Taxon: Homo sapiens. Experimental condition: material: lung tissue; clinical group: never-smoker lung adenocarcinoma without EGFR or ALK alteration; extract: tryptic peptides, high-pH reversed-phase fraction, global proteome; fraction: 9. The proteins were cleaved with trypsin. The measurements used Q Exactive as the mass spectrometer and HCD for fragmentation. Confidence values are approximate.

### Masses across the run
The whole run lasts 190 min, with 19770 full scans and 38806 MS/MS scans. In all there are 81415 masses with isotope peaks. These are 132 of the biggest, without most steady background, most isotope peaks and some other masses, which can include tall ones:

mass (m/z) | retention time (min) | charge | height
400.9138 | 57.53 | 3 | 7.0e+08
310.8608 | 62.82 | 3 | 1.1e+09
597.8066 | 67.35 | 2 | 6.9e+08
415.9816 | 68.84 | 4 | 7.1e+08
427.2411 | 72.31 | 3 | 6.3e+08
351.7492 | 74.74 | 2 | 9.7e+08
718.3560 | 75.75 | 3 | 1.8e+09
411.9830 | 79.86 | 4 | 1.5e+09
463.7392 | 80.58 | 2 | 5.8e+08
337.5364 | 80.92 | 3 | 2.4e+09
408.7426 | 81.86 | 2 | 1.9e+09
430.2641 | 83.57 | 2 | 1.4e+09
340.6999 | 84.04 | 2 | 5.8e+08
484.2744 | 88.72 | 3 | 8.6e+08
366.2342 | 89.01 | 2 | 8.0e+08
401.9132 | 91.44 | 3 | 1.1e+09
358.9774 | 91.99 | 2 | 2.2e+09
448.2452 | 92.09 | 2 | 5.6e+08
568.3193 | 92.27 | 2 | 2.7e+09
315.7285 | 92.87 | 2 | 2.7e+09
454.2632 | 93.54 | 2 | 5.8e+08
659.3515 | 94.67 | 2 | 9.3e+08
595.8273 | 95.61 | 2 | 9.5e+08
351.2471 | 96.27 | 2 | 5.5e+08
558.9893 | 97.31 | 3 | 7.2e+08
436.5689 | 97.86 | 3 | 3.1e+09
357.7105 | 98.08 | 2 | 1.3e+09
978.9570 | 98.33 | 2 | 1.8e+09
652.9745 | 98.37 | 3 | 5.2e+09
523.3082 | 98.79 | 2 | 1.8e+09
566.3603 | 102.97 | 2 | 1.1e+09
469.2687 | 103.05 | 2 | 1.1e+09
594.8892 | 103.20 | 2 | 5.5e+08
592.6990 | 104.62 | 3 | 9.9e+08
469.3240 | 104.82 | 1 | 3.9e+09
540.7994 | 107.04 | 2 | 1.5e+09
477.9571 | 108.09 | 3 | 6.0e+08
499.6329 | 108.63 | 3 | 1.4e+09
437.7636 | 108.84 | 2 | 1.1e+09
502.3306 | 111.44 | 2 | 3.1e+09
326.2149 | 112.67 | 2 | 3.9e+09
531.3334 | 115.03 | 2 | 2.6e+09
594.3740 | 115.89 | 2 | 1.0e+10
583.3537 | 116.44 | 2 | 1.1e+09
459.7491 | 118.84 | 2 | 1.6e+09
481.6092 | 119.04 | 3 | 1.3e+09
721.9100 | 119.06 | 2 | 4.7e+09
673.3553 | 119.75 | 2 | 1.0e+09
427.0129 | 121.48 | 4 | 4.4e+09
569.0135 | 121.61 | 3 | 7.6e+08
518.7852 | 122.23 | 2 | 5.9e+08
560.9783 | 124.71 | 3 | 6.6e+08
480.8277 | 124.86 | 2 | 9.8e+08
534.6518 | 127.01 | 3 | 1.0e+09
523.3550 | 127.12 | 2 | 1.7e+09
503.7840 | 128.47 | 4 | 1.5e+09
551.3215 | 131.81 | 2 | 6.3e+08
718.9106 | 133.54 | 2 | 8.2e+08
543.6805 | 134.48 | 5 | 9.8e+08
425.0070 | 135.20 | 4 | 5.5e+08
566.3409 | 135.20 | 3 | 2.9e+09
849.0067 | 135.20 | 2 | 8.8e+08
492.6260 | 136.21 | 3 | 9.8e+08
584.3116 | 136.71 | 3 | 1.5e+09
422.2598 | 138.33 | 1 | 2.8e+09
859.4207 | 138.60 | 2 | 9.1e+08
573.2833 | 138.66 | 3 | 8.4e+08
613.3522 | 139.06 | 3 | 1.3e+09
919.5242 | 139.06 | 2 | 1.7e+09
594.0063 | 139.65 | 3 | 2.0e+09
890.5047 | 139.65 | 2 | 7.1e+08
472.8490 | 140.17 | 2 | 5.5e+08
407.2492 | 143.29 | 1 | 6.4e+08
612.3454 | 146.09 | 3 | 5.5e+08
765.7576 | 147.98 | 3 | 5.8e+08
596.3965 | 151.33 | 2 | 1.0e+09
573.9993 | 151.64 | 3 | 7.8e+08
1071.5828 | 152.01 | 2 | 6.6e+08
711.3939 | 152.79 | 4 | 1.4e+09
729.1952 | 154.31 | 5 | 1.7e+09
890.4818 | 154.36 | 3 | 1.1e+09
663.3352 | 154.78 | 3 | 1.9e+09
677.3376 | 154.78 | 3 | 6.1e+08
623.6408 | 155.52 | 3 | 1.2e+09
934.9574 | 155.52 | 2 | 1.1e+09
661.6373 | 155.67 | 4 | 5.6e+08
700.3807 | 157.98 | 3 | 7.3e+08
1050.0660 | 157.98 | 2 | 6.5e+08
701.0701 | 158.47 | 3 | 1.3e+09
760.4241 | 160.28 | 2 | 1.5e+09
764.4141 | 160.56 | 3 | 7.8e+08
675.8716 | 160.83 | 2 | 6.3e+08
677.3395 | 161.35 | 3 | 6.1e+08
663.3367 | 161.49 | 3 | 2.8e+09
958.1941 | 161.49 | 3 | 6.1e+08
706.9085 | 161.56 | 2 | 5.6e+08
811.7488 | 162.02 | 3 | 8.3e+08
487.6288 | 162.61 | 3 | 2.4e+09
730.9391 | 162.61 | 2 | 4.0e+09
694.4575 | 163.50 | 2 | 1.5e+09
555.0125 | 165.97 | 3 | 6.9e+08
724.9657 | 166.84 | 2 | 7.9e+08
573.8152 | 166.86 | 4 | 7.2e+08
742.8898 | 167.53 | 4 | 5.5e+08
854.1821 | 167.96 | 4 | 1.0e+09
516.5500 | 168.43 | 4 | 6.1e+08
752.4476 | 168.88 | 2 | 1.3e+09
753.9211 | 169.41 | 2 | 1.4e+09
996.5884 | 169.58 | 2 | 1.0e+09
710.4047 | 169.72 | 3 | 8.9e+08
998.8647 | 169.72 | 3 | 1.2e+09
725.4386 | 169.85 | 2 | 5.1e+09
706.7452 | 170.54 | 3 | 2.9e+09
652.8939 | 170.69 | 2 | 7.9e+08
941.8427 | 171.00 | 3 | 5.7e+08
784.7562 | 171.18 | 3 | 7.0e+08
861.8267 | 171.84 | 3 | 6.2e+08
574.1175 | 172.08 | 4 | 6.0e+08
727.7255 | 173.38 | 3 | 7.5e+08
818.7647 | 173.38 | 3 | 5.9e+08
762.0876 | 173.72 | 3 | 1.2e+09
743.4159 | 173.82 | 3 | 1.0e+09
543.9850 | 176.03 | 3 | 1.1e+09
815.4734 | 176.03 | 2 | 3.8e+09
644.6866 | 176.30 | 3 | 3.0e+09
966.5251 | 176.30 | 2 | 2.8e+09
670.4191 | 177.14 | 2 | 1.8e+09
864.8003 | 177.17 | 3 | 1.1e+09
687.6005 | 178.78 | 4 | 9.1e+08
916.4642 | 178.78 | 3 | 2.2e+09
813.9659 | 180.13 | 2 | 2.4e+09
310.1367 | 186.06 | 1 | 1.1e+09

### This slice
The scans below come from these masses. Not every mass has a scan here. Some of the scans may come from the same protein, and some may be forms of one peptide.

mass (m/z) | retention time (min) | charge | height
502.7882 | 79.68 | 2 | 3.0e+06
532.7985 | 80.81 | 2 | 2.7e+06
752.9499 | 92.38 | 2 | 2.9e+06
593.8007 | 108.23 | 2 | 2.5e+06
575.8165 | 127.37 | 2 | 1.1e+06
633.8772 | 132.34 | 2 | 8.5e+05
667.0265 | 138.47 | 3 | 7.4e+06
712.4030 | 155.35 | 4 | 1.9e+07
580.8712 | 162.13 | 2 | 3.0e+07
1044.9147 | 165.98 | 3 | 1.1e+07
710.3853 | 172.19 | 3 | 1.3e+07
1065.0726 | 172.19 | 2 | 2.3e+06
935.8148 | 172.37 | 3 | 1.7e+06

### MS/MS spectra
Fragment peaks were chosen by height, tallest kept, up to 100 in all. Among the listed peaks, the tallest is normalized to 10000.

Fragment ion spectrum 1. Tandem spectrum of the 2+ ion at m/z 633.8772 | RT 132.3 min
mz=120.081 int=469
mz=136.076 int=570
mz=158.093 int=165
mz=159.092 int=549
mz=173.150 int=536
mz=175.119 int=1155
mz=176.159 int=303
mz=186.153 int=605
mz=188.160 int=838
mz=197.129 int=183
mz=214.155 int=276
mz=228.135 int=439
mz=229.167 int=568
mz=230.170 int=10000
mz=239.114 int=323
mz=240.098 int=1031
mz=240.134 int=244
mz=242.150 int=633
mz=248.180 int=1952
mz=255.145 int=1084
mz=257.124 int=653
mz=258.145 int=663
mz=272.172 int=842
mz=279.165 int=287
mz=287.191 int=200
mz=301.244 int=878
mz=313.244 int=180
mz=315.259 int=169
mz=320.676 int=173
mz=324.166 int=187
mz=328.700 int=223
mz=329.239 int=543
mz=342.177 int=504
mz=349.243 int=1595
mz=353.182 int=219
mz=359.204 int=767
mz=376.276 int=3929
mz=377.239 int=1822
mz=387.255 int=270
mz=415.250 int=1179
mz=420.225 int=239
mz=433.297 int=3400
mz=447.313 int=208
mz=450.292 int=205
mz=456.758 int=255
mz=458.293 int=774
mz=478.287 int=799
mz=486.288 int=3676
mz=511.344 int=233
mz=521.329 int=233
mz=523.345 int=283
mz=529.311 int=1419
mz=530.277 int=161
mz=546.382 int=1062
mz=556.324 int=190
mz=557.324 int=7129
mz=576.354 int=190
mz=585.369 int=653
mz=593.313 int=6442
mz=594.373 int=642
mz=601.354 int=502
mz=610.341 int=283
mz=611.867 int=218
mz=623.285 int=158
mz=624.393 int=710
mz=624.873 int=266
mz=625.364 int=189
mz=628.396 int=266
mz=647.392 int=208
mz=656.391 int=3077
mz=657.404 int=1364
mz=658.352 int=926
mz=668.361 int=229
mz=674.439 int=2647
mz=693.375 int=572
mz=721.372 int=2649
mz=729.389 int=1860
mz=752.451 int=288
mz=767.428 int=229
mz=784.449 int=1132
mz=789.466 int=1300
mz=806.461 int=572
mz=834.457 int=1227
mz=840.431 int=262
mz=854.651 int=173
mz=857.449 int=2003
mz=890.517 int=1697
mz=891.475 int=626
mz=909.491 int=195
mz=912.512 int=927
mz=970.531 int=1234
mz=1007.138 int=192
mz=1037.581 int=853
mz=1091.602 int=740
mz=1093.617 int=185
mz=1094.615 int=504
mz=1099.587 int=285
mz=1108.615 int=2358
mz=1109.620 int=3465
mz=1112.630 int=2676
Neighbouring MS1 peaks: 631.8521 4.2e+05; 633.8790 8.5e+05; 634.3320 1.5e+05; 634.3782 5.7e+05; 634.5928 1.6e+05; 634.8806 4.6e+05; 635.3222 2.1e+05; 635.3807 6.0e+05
Best hit: (tmt)-FTDQLGK(tmt)
Match probability: 99%
Competing matches: -
Protein: Pre-mRNA-splicing factor SYF1 (XAB2, Q9HCS7)
Ion assignments: 376.276 (y1); 433.297 (y2); 546.382 (y3); 674.439 (y4); 789.466 (y5); 890.517 (y6); 377.239 (b1); 478.287 (b2); 593.313 (b3); 721.372 (b4); 834.457 (b5); 891.475 (b6); 349.243 (a1); 450.292 (a2); 693.375 (a4); 806.461 (a5); 624.873 (p-H2O++); 625.364 (p-NH3++); 120.081 (F immonium); 230.170 (cleaved tag)

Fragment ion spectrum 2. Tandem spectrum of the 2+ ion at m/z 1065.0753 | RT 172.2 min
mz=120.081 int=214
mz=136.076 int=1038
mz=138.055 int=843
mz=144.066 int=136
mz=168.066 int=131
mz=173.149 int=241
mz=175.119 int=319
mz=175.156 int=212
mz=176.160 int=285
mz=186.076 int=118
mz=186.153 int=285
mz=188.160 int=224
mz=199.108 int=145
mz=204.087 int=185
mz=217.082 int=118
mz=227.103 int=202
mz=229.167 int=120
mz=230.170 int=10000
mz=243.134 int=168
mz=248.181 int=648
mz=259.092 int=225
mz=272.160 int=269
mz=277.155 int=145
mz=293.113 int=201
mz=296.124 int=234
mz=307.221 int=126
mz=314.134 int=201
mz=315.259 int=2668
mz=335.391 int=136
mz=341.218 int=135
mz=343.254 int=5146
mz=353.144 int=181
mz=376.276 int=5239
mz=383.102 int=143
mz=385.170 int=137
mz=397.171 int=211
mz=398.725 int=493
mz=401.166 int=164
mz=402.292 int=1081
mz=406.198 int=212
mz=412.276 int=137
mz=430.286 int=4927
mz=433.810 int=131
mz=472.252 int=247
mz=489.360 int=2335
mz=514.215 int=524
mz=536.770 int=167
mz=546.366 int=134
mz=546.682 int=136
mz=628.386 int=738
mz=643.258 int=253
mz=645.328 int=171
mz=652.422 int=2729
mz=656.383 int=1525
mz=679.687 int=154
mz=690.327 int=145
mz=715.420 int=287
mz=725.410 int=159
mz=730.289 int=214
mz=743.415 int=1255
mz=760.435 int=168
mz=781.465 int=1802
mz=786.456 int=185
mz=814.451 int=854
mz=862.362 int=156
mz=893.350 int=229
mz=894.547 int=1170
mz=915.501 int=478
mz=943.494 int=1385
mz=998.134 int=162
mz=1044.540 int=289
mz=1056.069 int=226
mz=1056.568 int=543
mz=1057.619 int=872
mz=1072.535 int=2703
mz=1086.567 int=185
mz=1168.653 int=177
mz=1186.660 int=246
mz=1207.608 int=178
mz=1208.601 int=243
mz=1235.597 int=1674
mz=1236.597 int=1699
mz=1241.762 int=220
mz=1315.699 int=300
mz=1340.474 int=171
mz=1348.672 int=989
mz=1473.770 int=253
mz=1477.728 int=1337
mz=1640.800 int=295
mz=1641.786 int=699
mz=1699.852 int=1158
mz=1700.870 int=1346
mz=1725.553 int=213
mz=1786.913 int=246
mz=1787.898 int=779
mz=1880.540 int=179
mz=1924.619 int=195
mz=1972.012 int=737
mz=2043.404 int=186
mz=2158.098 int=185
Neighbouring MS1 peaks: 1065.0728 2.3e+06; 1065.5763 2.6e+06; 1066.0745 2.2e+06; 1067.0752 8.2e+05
Best hit: (tmt)-LSPESAEEYIEYLK(tmt)
Match probability: 99%
Competing matches: -
Protein: Pre-mRNA-splicing factor SYF1 (XAB2, Q9HCS7)
Ion assignments: 376.276 (y1); 489.360 (y2); 652.422 (y3); 781.465 (y4); 894.547 (y5); 1057.619 (y6); 1186.660 (y7); 1315.699 (y8); 1473.770 (y10); 1699.852 (y12); 343.254 (b1); 430.286 (b2); 656.383 (b4); 743.415 (b5); 814.451 (b6); 943.494 (b7); 1072.535 (b8); 1235.597 (b9); 1348.672 (b10); 1477.728 (b11); 1640.800 (b12); 1168.653 (y7-H2O); 412.276 (b2-H2O); 725.410 (b5-H2O); 315.259 (a1); 402.292 (a2); 628.386 (a4); 715.420 (a5); 786.456 (a6); 915.501 (a7); 1044.540 (a8); 1207.608 (a9); 1056.069 (p-H2O++); 1056.568 (p-NH3++); 199.108 (internal PE-CO); 217.082 (internal ES); 227.103 (internal PE); 243.134 (internal IE); 259.092 (internal EE); 277.155 (internal YI); 293.113 (internal EY); 296.124 (internal SPE-H2O); 314.134 (internal SPE); 385.170 (internal PESA); 401.166 (internal SPES); 406.198 (internal EYI); 514.215 (internal PESAE); 643.258 (internal PESAEE); 136.076 (Y immonium); 230.170 (cleaved tag); 1236.597 (b9 isotope); 1700.870 (y12 isotope)

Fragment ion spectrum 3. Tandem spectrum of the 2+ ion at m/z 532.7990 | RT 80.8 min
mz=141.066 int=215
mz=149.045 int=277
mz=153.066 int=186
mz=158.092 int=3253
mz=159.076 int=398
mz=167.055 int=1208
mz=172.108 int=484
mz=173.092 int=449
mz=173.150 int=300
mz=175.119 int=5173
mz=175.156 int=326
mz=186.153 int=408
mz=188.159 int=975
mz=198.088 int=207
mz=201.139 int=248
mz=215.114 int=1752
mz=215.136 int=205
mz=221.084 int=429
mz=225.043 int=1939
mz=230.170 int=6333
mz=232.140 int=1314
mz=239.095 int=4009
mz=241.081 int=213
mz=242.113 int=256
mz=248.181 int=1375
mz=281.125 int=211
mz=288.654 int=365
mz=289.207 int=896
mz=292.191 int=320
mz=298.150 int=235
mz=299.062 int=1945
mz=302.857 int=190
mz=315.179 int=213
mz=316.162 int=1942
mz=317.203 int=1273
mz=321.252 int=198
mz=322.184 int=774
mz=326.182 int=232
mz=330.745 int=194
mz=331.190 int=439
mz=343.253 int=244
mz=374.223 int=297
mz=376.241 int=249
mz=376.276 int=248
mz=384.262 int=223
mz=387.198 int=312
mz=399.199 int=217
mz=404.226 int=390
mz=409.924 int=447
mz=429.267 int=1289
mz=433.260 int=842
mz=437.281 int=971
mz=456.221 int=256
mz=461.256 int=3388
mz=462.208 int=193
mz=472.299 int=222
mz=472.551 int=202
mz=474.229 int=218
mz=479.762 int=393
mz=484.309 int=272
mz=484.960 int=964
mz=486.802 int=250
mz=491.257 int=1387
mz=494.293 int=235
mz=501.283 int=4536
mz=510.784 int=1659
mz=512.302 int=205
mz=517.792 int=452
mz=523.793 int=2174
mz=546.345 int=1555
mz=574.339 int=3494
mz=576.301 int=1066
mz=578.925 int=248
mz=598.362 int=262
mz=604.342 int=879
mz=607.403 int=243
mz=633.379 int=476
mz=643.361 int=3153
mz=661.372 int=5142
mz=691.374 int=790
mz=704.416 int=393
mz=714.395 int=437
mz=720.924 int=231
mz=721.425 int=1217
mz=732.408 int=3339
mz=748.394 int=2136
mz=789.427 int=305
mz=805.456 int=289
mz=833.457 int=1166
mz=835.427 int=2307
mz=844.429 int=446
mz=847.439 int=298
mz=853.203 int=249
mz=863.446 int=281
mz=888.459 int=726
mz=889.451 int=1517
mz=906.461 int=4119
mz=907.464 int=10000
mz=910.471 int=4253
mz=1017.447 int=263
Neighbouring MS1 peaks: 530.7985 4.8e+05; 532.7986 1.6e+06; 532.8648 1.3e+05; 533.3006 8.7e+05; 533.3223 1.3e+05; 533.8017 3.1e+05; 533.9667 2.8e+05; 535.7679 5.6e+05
Best hit: (tmt)-SGSLSATGR
Match probability: 99%
Competing matches: -
Protein: Lamin-B2 (LMNB2, Q03252)
Ion assignments: 175.119 (y1); 232.140 (y2); 404.226 (y4); 491.257 (y5); 604.342 (y6); 691.374 (y7); 748.394 (y8); 317.203 (b1); 374.223 (b2); 461.256 (b3); 574.339 (b4); 661.372 (b5); 732.408 (b6); 833.457 (b7); 158.092 (y1-NH3); 215.114 (y2-NH3); 315.179 (y3-H2O); 316.162 (y3-NH3); 387.198 (y4-NH3); 474.229 (y5-NH3); 643.361 (b5-H2O); 714.395 (b6-H2O); 289.207 (a1); 433.260 (a3); 546.345 (a4); 633.379 (a5); 704.416 (a6); 805.456 (a7); 523.793 (p-H2O++); 230.170 (cleaved tag)

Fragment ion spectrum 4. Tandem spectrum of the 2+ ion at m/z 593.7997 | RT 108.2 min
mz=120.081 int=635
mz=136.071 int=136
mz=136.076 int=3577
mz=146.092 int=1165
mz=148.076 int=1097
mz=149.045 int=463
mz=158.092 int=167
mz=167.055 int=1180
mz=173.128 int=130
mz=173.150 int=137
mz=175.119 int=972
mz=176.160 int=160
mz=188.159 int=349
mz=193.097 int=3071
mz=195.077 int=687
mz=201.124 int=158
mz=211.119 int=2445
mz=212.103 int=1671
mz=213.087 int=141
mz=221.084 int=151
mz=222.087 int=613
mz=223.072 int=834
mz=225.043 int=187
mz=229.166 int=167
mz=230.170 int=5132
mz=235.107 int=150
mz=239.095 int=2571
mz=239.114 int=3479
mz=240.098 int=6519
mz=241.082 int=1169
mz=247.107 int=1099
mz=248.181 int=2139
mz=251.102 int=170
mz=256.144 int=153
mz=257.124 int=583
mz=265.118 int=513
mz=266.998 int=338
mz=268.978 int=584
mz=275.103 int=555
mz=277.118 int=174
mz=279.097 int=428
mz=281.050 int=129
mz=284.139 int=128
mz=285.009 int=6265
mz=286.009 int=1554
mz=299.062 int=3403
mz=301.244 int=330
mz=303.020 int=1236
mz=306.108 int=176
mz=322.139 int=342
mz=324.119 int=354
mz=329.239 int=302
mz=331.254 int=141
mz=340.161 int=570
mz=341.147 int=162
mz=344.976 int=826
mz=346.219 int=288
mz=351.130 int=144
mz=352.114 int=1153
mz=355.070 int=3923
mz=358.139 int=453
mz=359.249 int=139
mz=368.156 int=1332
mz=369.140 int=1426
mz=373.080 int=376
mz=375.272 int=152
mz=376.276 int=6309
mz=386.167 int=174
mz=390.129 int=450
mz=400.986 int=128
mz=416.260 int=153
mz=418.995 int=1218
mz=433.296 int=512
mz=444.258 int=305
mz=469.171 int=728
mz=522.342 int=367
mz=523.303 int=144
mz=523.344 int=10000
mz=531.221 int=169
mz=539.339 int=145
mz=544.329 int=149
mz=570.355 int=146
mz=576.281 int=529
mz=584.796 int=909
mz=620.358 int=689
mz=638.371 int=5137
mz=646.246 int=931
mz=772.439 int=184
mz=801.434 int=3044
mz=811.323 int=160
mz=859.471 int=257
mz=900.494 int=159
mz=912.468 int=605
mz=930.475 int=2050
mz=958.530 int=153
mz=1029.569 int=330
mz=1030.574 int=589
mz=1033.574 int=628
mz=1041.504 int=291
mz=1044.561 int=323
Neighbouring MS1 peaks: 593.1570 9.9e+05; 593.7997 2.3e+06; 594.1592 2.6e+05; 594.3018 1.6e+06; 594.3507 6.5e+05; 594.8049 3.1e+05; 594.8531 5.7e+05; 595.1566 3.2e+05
Best hit: QQEYDFK(tmt)
Match probability: 98%
Competing matches: -
Protein: Lamin-B2 (LMNB2, Q03252)
Ion assignments: 376.276 (y1); 523.344 (y2); 638.371 (y3); 801.434 (y4); 930.475 (y5); 257.124 (b2); 386.167 (b3); 811.323 (b6); 359.249 (y1-NH3); 620.358 (y3-H2O); 912.468 (y5-H2O); 1041.504 (y6-NH3); 239.114 (b2-H2O); 240.098 (b2-NH3); 368.156 (b3-H2O); 369.140 (b3-NH3); 531.221 (b4-H2O); 646.246 (b5-H2O); 584.796 (p-H2O++); 251.102 (internal YD-CO); 279.097 (internal YD); 120.081 (F immonium); 136.076 (Y immonium); 230.170 (cleaved tag)

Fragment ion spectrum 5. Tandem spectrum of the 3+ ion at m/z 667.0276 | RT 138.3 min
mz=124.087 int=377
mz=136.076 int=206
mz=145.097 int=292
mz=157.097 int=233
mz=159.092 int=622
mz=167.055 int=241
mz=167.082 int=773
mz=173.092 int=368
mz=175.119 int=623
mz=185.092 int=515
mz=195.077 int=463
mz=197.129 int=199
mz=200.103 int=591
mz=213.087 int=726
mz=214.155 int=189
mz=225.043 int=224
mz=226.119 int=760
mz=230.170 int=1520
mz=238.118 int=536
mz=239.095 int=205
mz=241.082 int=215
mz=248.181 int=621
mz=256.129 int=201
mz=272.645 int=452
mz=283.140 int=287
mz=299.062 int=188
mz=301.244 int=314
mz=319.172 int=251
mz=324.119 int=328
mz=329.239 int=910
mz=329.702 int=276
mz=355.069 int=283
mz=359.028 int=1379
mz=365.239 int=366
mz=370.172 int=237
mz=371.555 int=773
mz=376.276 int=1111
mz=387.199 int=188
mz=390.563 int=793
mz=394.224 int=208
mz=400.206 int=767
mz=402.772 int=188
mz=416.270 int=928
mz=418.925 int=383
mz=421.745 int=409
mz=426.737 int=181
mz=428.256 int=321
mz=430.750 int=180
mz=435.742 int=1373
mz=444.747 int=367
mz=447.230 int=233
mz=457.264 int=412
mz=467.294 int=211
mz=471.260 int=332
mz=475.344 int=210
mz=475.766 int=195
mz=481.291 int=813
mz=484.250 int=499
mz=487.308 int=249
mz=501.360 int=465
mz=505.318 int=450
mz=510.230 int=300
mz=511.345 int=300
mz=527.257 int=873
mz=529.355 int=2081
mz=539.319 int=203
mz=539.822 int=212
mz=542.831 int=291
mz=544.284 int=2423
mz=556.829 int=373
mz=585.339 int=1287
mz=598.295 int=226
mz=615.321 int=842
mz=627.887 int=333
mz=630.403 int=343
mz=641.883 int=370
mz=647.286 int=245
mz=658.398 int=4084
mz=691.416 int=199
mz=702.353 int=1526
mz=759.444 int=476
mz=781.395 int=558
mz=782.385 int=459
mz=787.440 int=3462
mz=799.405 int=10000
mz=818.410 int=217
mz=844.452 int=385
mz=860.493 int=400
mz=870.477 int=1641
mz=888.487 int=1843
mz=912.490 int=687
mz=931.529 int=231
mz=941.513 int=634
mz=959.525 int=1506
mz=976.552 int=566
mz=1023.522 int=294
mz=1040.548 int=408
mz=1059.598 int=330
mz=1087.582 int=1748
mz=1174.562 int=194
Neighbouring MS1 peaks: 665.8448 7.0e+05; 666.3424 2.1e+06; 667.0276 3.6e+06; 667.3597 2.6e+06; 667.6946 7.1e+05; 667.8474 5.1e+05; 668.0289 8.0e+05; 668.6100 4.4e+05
Best hit: (tmt)-VSLEETAQLPSAPQGSR
Match probability: 99%
Competing matches: -
Protein: Partner of Y14 and mago (PYM1, Q9BRP8)
Ion assignments: 175.119 (y1); 319.172 (y3); 447.230 (y4); 544.284 (y5); 272.645 (y5++); 615.321 (y6); 702.353 (y7); 799.405 (y8); 400.206 (y8++); 912.490 (y9); 1040.548 (y10); 329.239 (b1); 416.270 (b2); 529.355 (b3); 658.398 (b4); 787.440 (b5); 888.487 (b6); 959.525 (b7); 1087.582 (b8); 527.257 (y5-NH3); 598.295 (y6-NH3); 781.395 (y8-H2O); 782.385 (y8-NH3); 1023.522 (y10-NH3); 511.345 (b3-H2O); 870.477 (b6-H2O); 941.513 (b7-H2O); 301.244 (a1); 501.360 (a3); 630.403 (a4); 759.444 (a5); 860.493 (a6); 931.529 (a7); 145.097 (internal TA-CO); 157.097 (internal PS-CO); 167.082 (internal PS-H2O); 173.092 (internal TA); 185.092 (internal PS); 200.103 (internal AQ); 226.119 (internal PQ); 238.118 (internal PSA-H2O); 256.129 (internal PSA); 283.140 (internal PQG); 370.172 (internal PQGS); 230.170 (cleaved tag)

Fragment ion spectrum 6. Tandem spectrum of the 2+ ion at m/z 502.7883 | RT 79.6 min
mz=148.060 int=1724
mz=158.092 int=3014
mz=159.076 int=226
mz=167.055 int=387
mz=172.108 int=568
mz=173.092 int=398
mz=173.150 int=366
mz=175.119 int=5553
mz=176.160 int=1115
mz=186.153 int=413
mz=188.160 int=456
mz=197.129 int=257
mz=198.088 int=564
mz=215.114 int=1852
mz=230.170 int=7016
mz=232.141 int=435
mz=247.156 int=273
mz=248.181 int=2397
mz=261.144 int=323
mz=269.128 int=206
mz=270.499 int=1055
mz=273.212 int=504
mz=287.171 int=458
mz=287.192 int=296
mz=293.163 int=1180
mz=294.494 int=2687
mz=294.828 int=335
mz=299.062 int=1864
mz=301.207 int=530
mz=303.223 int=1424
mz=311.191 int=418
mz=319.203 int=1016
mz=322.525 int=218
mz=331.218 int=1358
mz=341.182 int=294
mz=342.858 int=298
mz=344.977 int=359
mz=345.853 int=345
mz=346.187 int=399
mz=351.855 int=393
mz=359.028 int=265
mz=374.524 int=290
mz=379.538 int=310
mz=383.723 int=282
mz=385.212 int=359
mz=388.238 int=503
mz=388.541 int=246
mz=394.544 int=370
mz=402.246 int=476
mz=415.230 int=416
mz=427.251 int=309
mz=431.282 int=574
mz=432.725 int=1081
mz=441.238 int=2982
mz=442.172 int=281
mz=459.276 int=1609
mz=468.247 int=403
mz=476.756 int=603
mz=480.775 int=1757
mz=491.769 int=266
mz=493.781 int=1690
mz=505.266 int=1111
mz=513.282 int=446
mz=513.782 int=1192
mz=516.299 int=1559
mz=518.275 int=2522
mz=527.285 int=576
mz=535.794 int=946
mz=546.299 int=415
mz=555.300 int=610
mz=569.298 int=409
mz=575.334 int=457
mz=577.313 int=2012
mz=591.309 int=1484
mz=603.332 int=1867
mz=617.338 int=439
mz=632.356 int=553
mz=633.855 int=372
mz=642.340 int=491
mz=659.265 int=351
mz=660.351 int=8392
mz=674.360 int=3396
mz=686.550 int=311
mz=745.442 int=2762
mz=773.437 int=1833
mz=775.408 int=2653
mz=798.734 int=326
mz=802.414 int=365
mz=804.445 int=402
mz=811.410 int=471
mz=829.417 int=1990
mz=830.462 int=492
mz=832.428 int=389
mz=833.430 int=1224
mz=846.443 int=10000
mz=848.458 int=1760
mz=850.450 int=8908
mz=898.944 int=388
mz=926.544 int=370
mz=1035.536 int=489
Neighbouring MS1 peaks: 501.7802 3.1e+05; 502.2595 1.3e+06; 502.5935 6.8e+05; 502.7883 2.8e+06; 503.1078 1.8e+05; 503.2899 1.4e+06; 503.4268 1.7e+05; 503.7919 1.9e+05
Best hit: (tmt)-TGAGSGLGR
Match probability: 50%
Competing matches: (tmt)-TGAGSGIGR (prob. 50%)
The sequence fits with Ile and with Leu.
Protein: Epidermal retinol dehydrogenase 2 (SDR16C5, Q8N3Y7) (or a close relative)
Ion assignments, assuming the first: 175.119 (y1); 232.141 (y2); 402.246 (y4); 546.299 (y6); 617.338 (y7); 674.360 (y8); 331.218 (b1); 388.238 (b2); 459.276 (b3); 516.299 (b4); 603.332 (b5); 660.351 (b6); 773.437 (b7); 830.462 (b8); 158.092 (y1-NH3); 215.114 (y2-NH3); 642.340 (b6-H2O); 303.223 (a1); 431.282 (a3); 575.334 (a5); 632.356 (a6); 745.442 (a7); 493.781 (p-H2O++); 230.170 (cleaved tag)

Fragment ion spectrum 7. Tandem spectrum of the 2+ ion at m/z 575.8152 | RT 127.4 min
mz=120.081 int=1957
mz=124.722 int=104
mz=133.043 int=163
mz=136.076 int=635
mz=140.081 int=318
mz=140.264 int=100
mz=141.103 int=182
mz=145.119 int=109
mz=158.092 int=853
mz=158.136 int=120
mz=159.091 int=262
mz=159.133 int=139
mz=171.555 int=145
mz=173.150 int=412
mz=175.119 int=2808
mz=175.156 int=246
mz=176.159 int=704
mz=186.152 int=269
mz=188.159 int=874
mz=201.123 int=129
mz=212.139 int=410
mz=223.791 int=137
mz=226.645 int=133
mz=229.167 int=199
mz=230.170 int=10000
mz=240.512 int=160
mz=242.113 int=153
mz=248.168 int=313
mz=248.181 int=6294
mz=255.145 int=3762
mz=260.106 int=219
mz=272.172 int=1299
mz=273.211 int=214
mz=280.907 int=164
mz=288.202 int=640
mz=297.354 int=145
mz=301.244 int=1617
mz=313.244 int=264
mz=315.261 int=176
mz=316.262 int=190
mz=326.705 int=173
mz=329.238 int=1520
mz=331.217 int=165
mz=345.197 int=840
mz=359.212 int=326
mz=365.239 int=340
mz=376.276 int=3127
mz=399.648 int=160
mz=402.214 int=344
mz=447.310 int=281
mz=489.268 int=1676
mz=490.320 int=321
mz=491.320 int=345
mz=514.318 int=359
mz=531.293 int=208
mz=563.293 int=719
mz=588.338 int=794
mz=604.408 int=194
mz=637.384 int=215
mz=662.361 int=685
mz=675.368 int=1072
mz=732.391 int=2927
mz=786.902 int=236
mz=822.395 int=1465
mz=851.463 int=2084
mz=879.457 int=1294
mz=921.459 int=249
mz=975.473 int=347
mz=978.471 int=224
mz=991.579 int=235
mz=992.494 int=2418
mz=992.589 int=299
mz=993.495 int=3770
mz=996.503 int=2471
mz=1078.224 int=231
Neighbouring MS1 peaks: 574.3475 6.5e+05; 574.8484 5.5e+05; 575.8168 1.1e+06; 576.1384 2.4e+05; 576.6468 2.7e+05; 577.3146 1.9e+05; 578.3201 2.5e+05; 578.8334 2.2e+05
Best hit: (tmt)-VC(cam)VSGFPR
Match probability: 99%
Competing matches: -
Protein: Hyccin 2 (HYCC2, Q8IXS8)
Ion assignments: 175.119 (y1); 272.172 (y2); 563.293 (y5); 662.361 (y6); 822.395 (y7); 329.238 (b1); 489.268 (b2); 588.338 (b3); 675.368 (b4); 732.391 (b5); 879.457 (b6); 158.092 (y1-NH3); 255.145 (y2-NH3); 402.214 (y3-NH3); 301.244 (a1); 851.463 (a6); 120.081 (F immonium); 133.043 (C(cam) immonium); 230.170 (cleaved tag)

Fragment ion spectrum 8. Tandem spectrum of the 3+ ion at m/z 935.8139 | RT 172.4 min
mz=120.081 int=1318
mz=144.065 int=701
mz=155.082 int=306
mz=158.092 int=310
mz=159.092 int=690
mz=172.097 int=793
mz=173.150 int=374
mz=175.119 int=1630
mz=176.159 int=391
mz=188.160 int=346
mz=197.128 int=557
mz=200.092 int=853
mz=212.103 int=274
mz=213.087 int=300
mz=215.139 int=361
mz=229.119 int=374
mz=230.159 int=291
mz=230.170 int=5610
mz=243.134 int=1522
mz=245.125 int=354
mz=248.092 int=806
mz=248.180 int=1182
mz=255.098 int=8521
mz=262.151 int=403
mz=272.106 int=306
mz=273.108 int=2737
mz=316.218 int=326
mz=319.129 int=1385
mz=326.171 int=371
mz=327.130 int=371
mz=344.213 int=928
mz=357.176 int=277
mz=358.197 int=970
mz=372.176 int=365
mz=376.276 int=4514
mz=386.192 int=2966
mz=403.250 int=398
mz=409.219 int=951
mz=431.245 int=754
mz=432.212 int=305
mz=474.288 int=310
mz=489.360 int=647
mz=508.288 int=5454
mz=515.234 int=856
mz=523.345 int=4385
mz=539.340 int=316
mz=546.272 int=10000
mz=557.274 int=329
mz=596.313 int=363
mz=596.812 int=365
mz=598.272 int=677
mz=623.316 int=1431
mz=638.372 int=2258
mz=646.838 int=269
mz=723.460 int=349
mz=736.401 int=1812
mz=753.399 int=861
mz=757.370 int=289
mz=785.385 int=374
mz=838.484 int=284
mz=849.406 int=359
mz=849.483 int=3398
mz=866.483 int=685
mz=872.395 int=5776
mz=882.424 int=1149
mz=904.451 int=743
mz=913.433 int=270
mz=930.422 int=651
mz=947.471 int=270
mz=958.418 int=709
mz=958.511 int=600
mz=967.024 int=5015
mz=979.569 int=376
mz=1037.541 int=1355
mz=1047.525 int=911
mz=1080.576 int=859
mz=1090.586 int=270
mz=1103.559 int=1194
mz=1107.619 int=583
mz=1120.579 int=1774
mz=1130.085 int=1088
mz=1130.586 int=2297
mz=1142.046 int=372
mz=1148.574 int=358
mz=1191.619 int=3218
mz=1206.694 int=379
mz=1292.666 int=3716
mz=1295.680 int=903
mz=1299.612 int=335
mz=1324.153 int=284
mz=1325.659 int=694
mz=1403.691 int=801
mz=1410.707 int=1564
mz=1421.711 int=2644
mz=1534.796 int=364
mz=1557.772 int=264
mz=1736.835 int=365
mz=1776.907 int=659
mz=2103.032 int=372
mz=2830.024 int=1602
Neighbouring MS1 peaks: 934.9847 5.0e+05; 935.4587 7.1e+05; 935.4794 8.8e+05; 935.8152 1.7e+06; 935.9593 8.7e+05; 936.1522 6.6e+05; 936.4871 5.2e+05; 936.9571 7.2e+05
Best hit: (tmt)-NSDPNDPNREMVVQLLDDFK(tmt) selected as M+1
Match probability: 99%
Competing matches: -
Protein: SRSF protein kinase 1 (SRPK1, Q96SB4)
Ion assignments: 376.276 (y1); 523.345 (y2); 638.372 (y3); 753.399 (y4); 866.483 (y5); 979.569 (y6); 1107.619 (y7); 1206.694 (y8); 967.024 (y14++); 1130.085 (y17++); 344.213 (b1); 431.245 (b2); 546.272 (b3); 757.370 (b5); 872.395 (b6); 849.406 (b13++); 913.433 (b14++); 958.511 (y14-NH3++); 316.218 (a1); 403.250 (a2); 327.130 (internal DPN); 120.081 (F immonium); 230.170 (cleaved tag); 1130.586 (y17++ isotope)

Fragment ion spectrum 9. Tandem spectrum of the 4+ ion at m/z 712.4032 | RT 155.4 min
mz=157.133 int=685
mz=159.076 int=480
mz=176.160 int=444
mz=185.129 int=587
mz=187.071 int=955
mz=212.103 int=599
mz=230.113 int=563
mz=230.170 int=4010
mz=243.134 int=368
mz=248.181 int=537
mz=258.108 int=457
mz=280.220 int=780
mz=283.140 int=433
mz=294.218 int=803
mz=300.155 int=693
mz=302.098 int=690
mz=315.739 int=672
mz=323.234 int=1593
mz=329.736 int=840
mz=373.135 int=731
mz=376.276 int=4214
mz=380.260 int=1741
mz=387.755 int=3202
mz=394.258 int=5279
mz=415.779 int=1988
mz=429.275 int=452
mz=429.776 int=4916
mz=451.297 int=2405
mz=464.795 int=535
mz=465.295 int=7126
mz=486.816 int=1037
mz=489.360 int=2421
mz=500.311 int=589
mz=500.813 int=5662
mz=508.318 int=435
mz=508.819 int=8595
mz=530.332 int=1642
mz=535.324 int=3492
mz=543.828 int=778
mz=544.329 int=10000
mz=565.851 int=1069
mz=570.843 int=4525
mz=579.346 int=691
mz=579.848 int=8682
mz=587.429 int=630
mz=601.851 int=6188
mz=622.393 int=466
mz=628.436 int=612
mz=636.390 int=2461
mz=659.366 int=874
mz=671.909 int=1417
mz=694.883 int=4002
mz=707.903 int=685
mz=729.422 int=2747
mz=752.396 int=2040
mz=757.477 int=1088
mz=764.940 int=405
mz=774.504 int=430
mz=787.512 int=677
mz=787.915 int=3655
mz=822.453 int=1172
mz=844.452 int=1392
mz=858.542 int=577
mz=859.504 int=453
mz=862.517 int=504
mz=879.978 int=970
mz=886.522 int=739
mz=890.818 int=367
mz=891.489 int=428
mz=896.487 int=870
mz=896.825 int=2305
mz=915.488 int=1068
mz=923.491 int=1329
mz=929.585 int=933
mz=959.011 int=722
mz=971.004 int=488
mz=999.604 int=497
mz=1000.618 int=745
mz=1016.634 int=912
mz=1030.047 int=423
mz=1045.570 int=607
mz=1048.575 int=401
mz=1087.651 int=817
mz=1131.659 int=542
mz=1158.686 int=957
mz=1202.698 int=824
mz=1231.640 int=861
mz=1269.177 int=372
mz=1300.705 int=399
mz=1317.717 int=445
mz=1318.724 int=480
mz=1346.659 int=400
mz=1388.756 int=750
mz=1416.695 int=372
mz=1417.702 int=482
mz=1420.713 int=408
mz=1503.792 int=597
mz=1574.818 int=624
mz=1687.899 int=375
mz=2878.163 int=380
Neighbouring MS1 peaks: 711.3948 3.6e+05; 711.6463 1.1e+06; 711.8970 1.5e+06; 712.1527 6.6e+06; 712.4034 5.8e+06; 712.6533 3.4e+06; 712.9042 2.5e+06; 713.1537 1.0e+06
Best hit: (tmt)-K(tmt)AEAAASALADADADLEERLK(tmt) selected as M+1
Match probability: 99%
Competing matches: -
Protein: Charged multivesicular body protein 2a (CHMP2A, O43633)
Ion assignments: 376.276 (y1); 489.360 (y2); 323.234 (y3++); 774.504 (y4); 387.755 (y4++); 1016.634 (y6); 508.819 (y6++); 1131.659 (y7); 1202.698 (y8); 601.851 (y8++); 1317.717 (y9); 659.366 (y9++); 1388.756 (y10); 694.883 (y10++); 1503.792 (y11); 752.396 (y11++); 1574.818 (y12); 787.915 (y12++); 1687.899 (y13); 844.452 (y13++); 879.978 (y14++); 923.491 (y15++); 959.011 (y16++); 1030.047 (y18++); 587.429 (b1); 294.218 (b1++); 329.736 (b2++); 787.512 (b3); 394.258 (b3++); 858.542 (b4); 429.776 (b4++); 929.585 (b5); 465.295 (b5++); 1000.618 (b6); 500.813 (b6++); 1087.651 (b7); 544.329 (b7++); 1158.686 (b8); 579.848 (b8++); 636.390 (b9++); 671.909 (b10++); 729.422 (b11++); 764.940 (b12++); 822.453 (b13++); 915.488 (b15++); 628.436 (y3-NH3); 757.477 (y4-NH3); 886.522 (y5-NH3); 999.604 (y6-NH3); 500.311 (y6-NH3++); 1300.705 (y9-NH3); 535.324 (b7-H2O++); 570.843 (b8-H2O++); 707.903 (p-NH3++++); 157.133 (internal AL-CO); 159.076 (internal AS); 185.129 (internal AL); 187.071 (internal AD); 212.103 (internal AAS-H2O); 230.113 (internal AAS); 243.134 (internal LE); 258.108 (internal ADA); 300.155 (internal LAD); 302.098 (internal DAD); 373.135 (internal ADAD); 230.170 (cleaved tag); 1318.724 (y9 isotope)

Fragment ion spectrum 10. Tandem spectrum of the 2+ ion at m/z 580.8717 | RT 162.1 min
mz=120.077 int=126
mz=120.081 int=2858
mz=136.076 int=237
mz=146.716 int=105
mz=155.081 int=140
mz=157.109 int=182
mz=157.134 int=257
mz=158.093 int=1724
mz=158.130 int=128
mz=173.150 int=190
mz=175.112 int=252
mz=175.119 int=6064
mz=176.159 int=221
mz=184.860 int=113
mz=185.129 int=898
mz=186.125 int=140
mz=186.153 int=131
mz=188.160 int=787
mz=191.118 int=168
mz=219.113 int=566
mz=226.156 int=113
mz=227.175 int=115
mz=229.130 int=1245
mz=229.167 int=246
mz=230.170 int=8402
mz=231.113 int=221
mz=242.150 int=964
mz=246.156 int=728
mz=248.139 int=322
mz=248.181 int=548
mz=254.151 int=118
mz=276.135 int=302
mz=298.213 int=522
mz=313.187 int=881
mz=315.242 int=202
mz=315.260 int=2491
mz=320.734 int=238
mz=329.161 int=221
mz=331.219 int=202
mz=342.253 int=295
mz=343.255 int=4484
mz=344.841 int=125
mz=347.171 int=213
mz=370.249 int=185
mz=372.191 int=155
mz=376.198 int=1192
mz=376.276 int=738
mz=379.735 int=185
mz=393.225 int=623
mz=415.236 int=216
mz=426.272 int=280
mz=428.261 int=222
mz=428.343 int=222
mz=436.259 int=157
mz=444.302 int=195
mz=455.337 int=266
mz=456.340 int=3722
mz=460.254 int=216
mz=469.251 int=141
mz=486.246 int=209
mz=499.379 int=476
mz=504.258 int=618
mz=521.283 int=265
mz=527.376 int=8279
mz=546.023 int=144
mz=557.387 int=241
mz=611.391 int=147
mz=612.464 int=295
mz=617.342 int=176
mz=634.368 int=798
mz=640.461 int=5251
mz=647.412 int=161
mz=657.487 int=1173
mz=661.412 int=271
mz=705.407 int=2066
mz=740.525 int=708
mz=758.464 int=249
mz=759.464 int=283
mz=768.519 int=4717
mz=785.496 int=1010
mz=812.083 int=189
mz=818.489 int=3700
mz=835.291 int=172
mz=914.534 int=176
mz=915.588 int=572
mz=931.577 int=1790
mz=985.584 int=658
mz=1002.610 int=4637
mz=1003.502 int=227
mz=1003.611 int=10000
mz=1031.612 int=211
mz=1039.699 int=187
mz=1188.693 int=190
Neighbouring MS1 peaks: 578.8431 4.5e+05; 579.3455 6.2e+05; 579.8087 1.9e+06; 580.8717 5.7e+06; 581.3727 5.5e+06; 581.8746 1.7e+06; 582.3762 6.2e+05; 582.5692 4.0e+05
Best hit: (tmt)-LLALQFAR
Match probability: 99%
Competing matches: -
Protein: Epidermal retinol dehydrogenase 2 (SDR16C5, Q8N3Y7)
Ion assignments: 175.119 (y1); 246.156 (y2); 393.225 (y3); 521.283 (y4); 634.368 (y5); 705.407 (y6); 818.489 (y7); 343.255 (b1); 456.340 (b2); 527.376 (b3); 640.461 (b4); 768.519 (b5); 915.588 (b6); 157.109 (y1-H2O); 158.093 (y1-NH3); 229.130 (y2-NH3); 376.198 (y3-NH3); 504.258 (y4-NH3); 617.342 (y5-NH3); 315.260 (a1); 428.343 (a2); 499.379 (a3); 612.464 (a4); 740.525 (a5); 157.134 (internal LA-CO); 185.129 (internal LA); 191.118 (internal FA-CO); 219.113 (internal FA); 242.150 (internal LQ); 248.139 (internal QF-CO); 276.135 (internal QF); 298.213 (internal LAL); 313.187 (internal ALQ); 347.171 (internal QFA); 426.272 (internal LALQ); 460.254 (internal ALQF); 120.081 (F immonium); 230.170 (cleaved tag)

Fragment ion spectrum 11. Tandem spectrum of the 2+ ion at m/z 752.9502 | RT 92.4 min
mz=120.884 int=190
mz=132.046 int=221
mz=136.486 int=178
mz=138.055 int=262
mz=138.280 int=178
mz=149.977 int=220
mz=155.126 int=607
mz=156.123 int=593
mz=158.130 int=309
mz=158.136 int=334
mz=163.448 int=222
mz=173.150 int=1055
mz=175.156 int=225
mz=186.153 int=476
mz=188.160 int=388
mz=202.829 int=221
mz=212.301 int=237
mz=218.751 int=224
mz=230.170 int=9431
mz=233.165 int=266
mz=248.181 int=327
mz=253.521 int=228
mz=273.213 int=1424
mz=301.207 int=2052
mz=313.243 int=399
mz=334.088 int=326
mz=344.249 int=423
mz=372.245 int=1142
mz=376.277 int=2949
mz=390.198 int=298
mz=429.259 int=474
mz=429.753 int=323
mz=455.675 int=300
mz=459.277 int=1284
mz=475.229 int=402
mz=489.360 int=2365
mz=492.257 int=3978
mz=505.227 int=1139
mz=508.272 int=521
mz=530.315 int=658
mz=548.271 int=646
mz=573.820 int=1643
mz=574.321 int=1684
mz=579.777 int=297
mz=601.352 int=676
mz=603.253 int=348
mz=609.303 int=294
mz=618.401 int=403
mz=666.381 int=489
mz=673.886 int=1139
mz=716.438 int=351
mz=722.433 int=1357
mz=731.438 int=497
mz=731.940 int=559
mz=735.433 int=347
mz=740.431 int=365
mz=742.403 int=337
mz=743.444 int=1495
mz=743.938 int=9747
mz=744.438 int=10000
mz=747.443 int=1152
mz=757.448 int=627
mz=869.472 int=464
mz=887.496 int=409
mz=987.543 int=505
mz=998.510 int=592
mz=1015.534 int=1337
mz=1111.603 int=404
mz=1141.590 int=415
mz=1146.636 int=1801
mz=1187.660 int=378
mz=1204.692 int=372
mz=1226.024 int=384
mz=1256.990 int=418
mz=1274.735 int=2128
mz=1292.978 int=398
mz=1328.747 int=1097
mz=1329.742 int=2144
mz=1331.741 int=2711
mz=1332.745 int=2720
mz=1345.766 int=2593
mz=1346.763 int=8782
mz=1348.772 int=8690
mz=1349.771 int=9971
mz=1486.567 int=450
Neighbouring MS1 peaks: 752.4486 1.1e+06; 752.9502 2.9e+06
Best hit: (tmt)-AASAAREELK(tmt) selected as M+1
Match probability: 99%
Competing matches: -
Protein: Lamin-B2 (LMNB2, Q03252)
Ion assignments: 376.277 (y1); 489.360 (y2); 618.401 (y3); 747.443 (y4); 301.207 (b1); 372.245 (b2); 459.277 (b3); 530.315 (b4); 601.352 (b5); 757.448 (b6); 1015.534 (b8); 508.272 (b8++); 740.431 (b6-NH3); 869.472 (b7-NH3); 998.510 (b8-NH3); 1111.603 (b9-NH3); 273.213 (a1); 344.249 (a2); 987.543 (a8); 743.444 (p-H2O++); 743.938 (p-NH3++); 230.170 (cleaved tag); 744.438 (p-NH3++ isotope)

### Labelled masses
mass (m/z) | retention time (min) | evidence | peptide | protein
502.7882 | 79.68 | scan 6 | (tmt)-TGAGSGLGR (I or L uncertain) | SDR16C5 (or a close relative)
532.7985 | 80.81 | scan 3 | (tmt)-SGSLSATGR | LMNB2
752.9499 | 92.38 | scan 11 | (tmt)-AASAAREELK(tmt) selected as M+1 | LMNB2
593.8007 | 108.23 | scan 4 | QQEYDFK(tmt) | LMNB2
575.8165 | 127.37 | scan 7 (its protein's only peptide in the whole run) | (tmt)-VC(cam)VSGFPR | HYCC2 (rests on one peptide)
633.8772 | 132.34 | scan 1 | (tmt)-FTDQLGK(tmt) | XAB2
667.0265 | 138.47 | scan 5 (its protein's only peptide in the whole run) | (tmt)-VSLEETAQLPSAPQGSR | PYM1 (rests on one peptide)
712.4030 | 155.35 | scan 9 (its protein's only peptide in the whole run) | (tmt)-K(tmt)AEAAASALADADADLEERLK(tmt) selected as M+1 | CHMP2A (rests on one peptide)
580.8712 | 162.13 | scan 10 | (tmt)-LLALQFAR | SDR16C5
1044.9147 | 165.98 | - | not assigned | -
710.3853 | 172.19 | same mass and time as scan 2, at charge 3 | (tmt)-LSPESAEEYIEYLK(tmt) | XAB2
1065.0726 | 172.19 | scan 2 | (tmt)-LSPESAEEYIEYLK(tmt) | XAB2
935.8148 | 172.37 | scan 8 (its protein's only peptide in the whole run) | (tmt)-NSDPNDPNREMVVQLLDDFK(tmt) selected as M+1 | SRPK1 (rests on one peptide)

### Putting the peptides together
- Scans 1 and 2: 2 peptides of Pre-mRNA-splicing factor SYF1 (XAB2, Q9HCS7). These scans cover residues 175-188 and 251-257 of its 855 residues.
- Scans 3, 4 and 11: 3 peptides of Lamin-B2 (LMNB2, Q03252). These scans cover residues 249-255, 299-308 and 422-430 of its 620 residues.
- Scans 6 and 10: 2 peptides of Epidermal retinol dehydrogenase 2 (SDR16C5, Q8N3Y7). These scans cover residues 46-62 of its 309 residues. 1 of the peptides could also come from a close relative.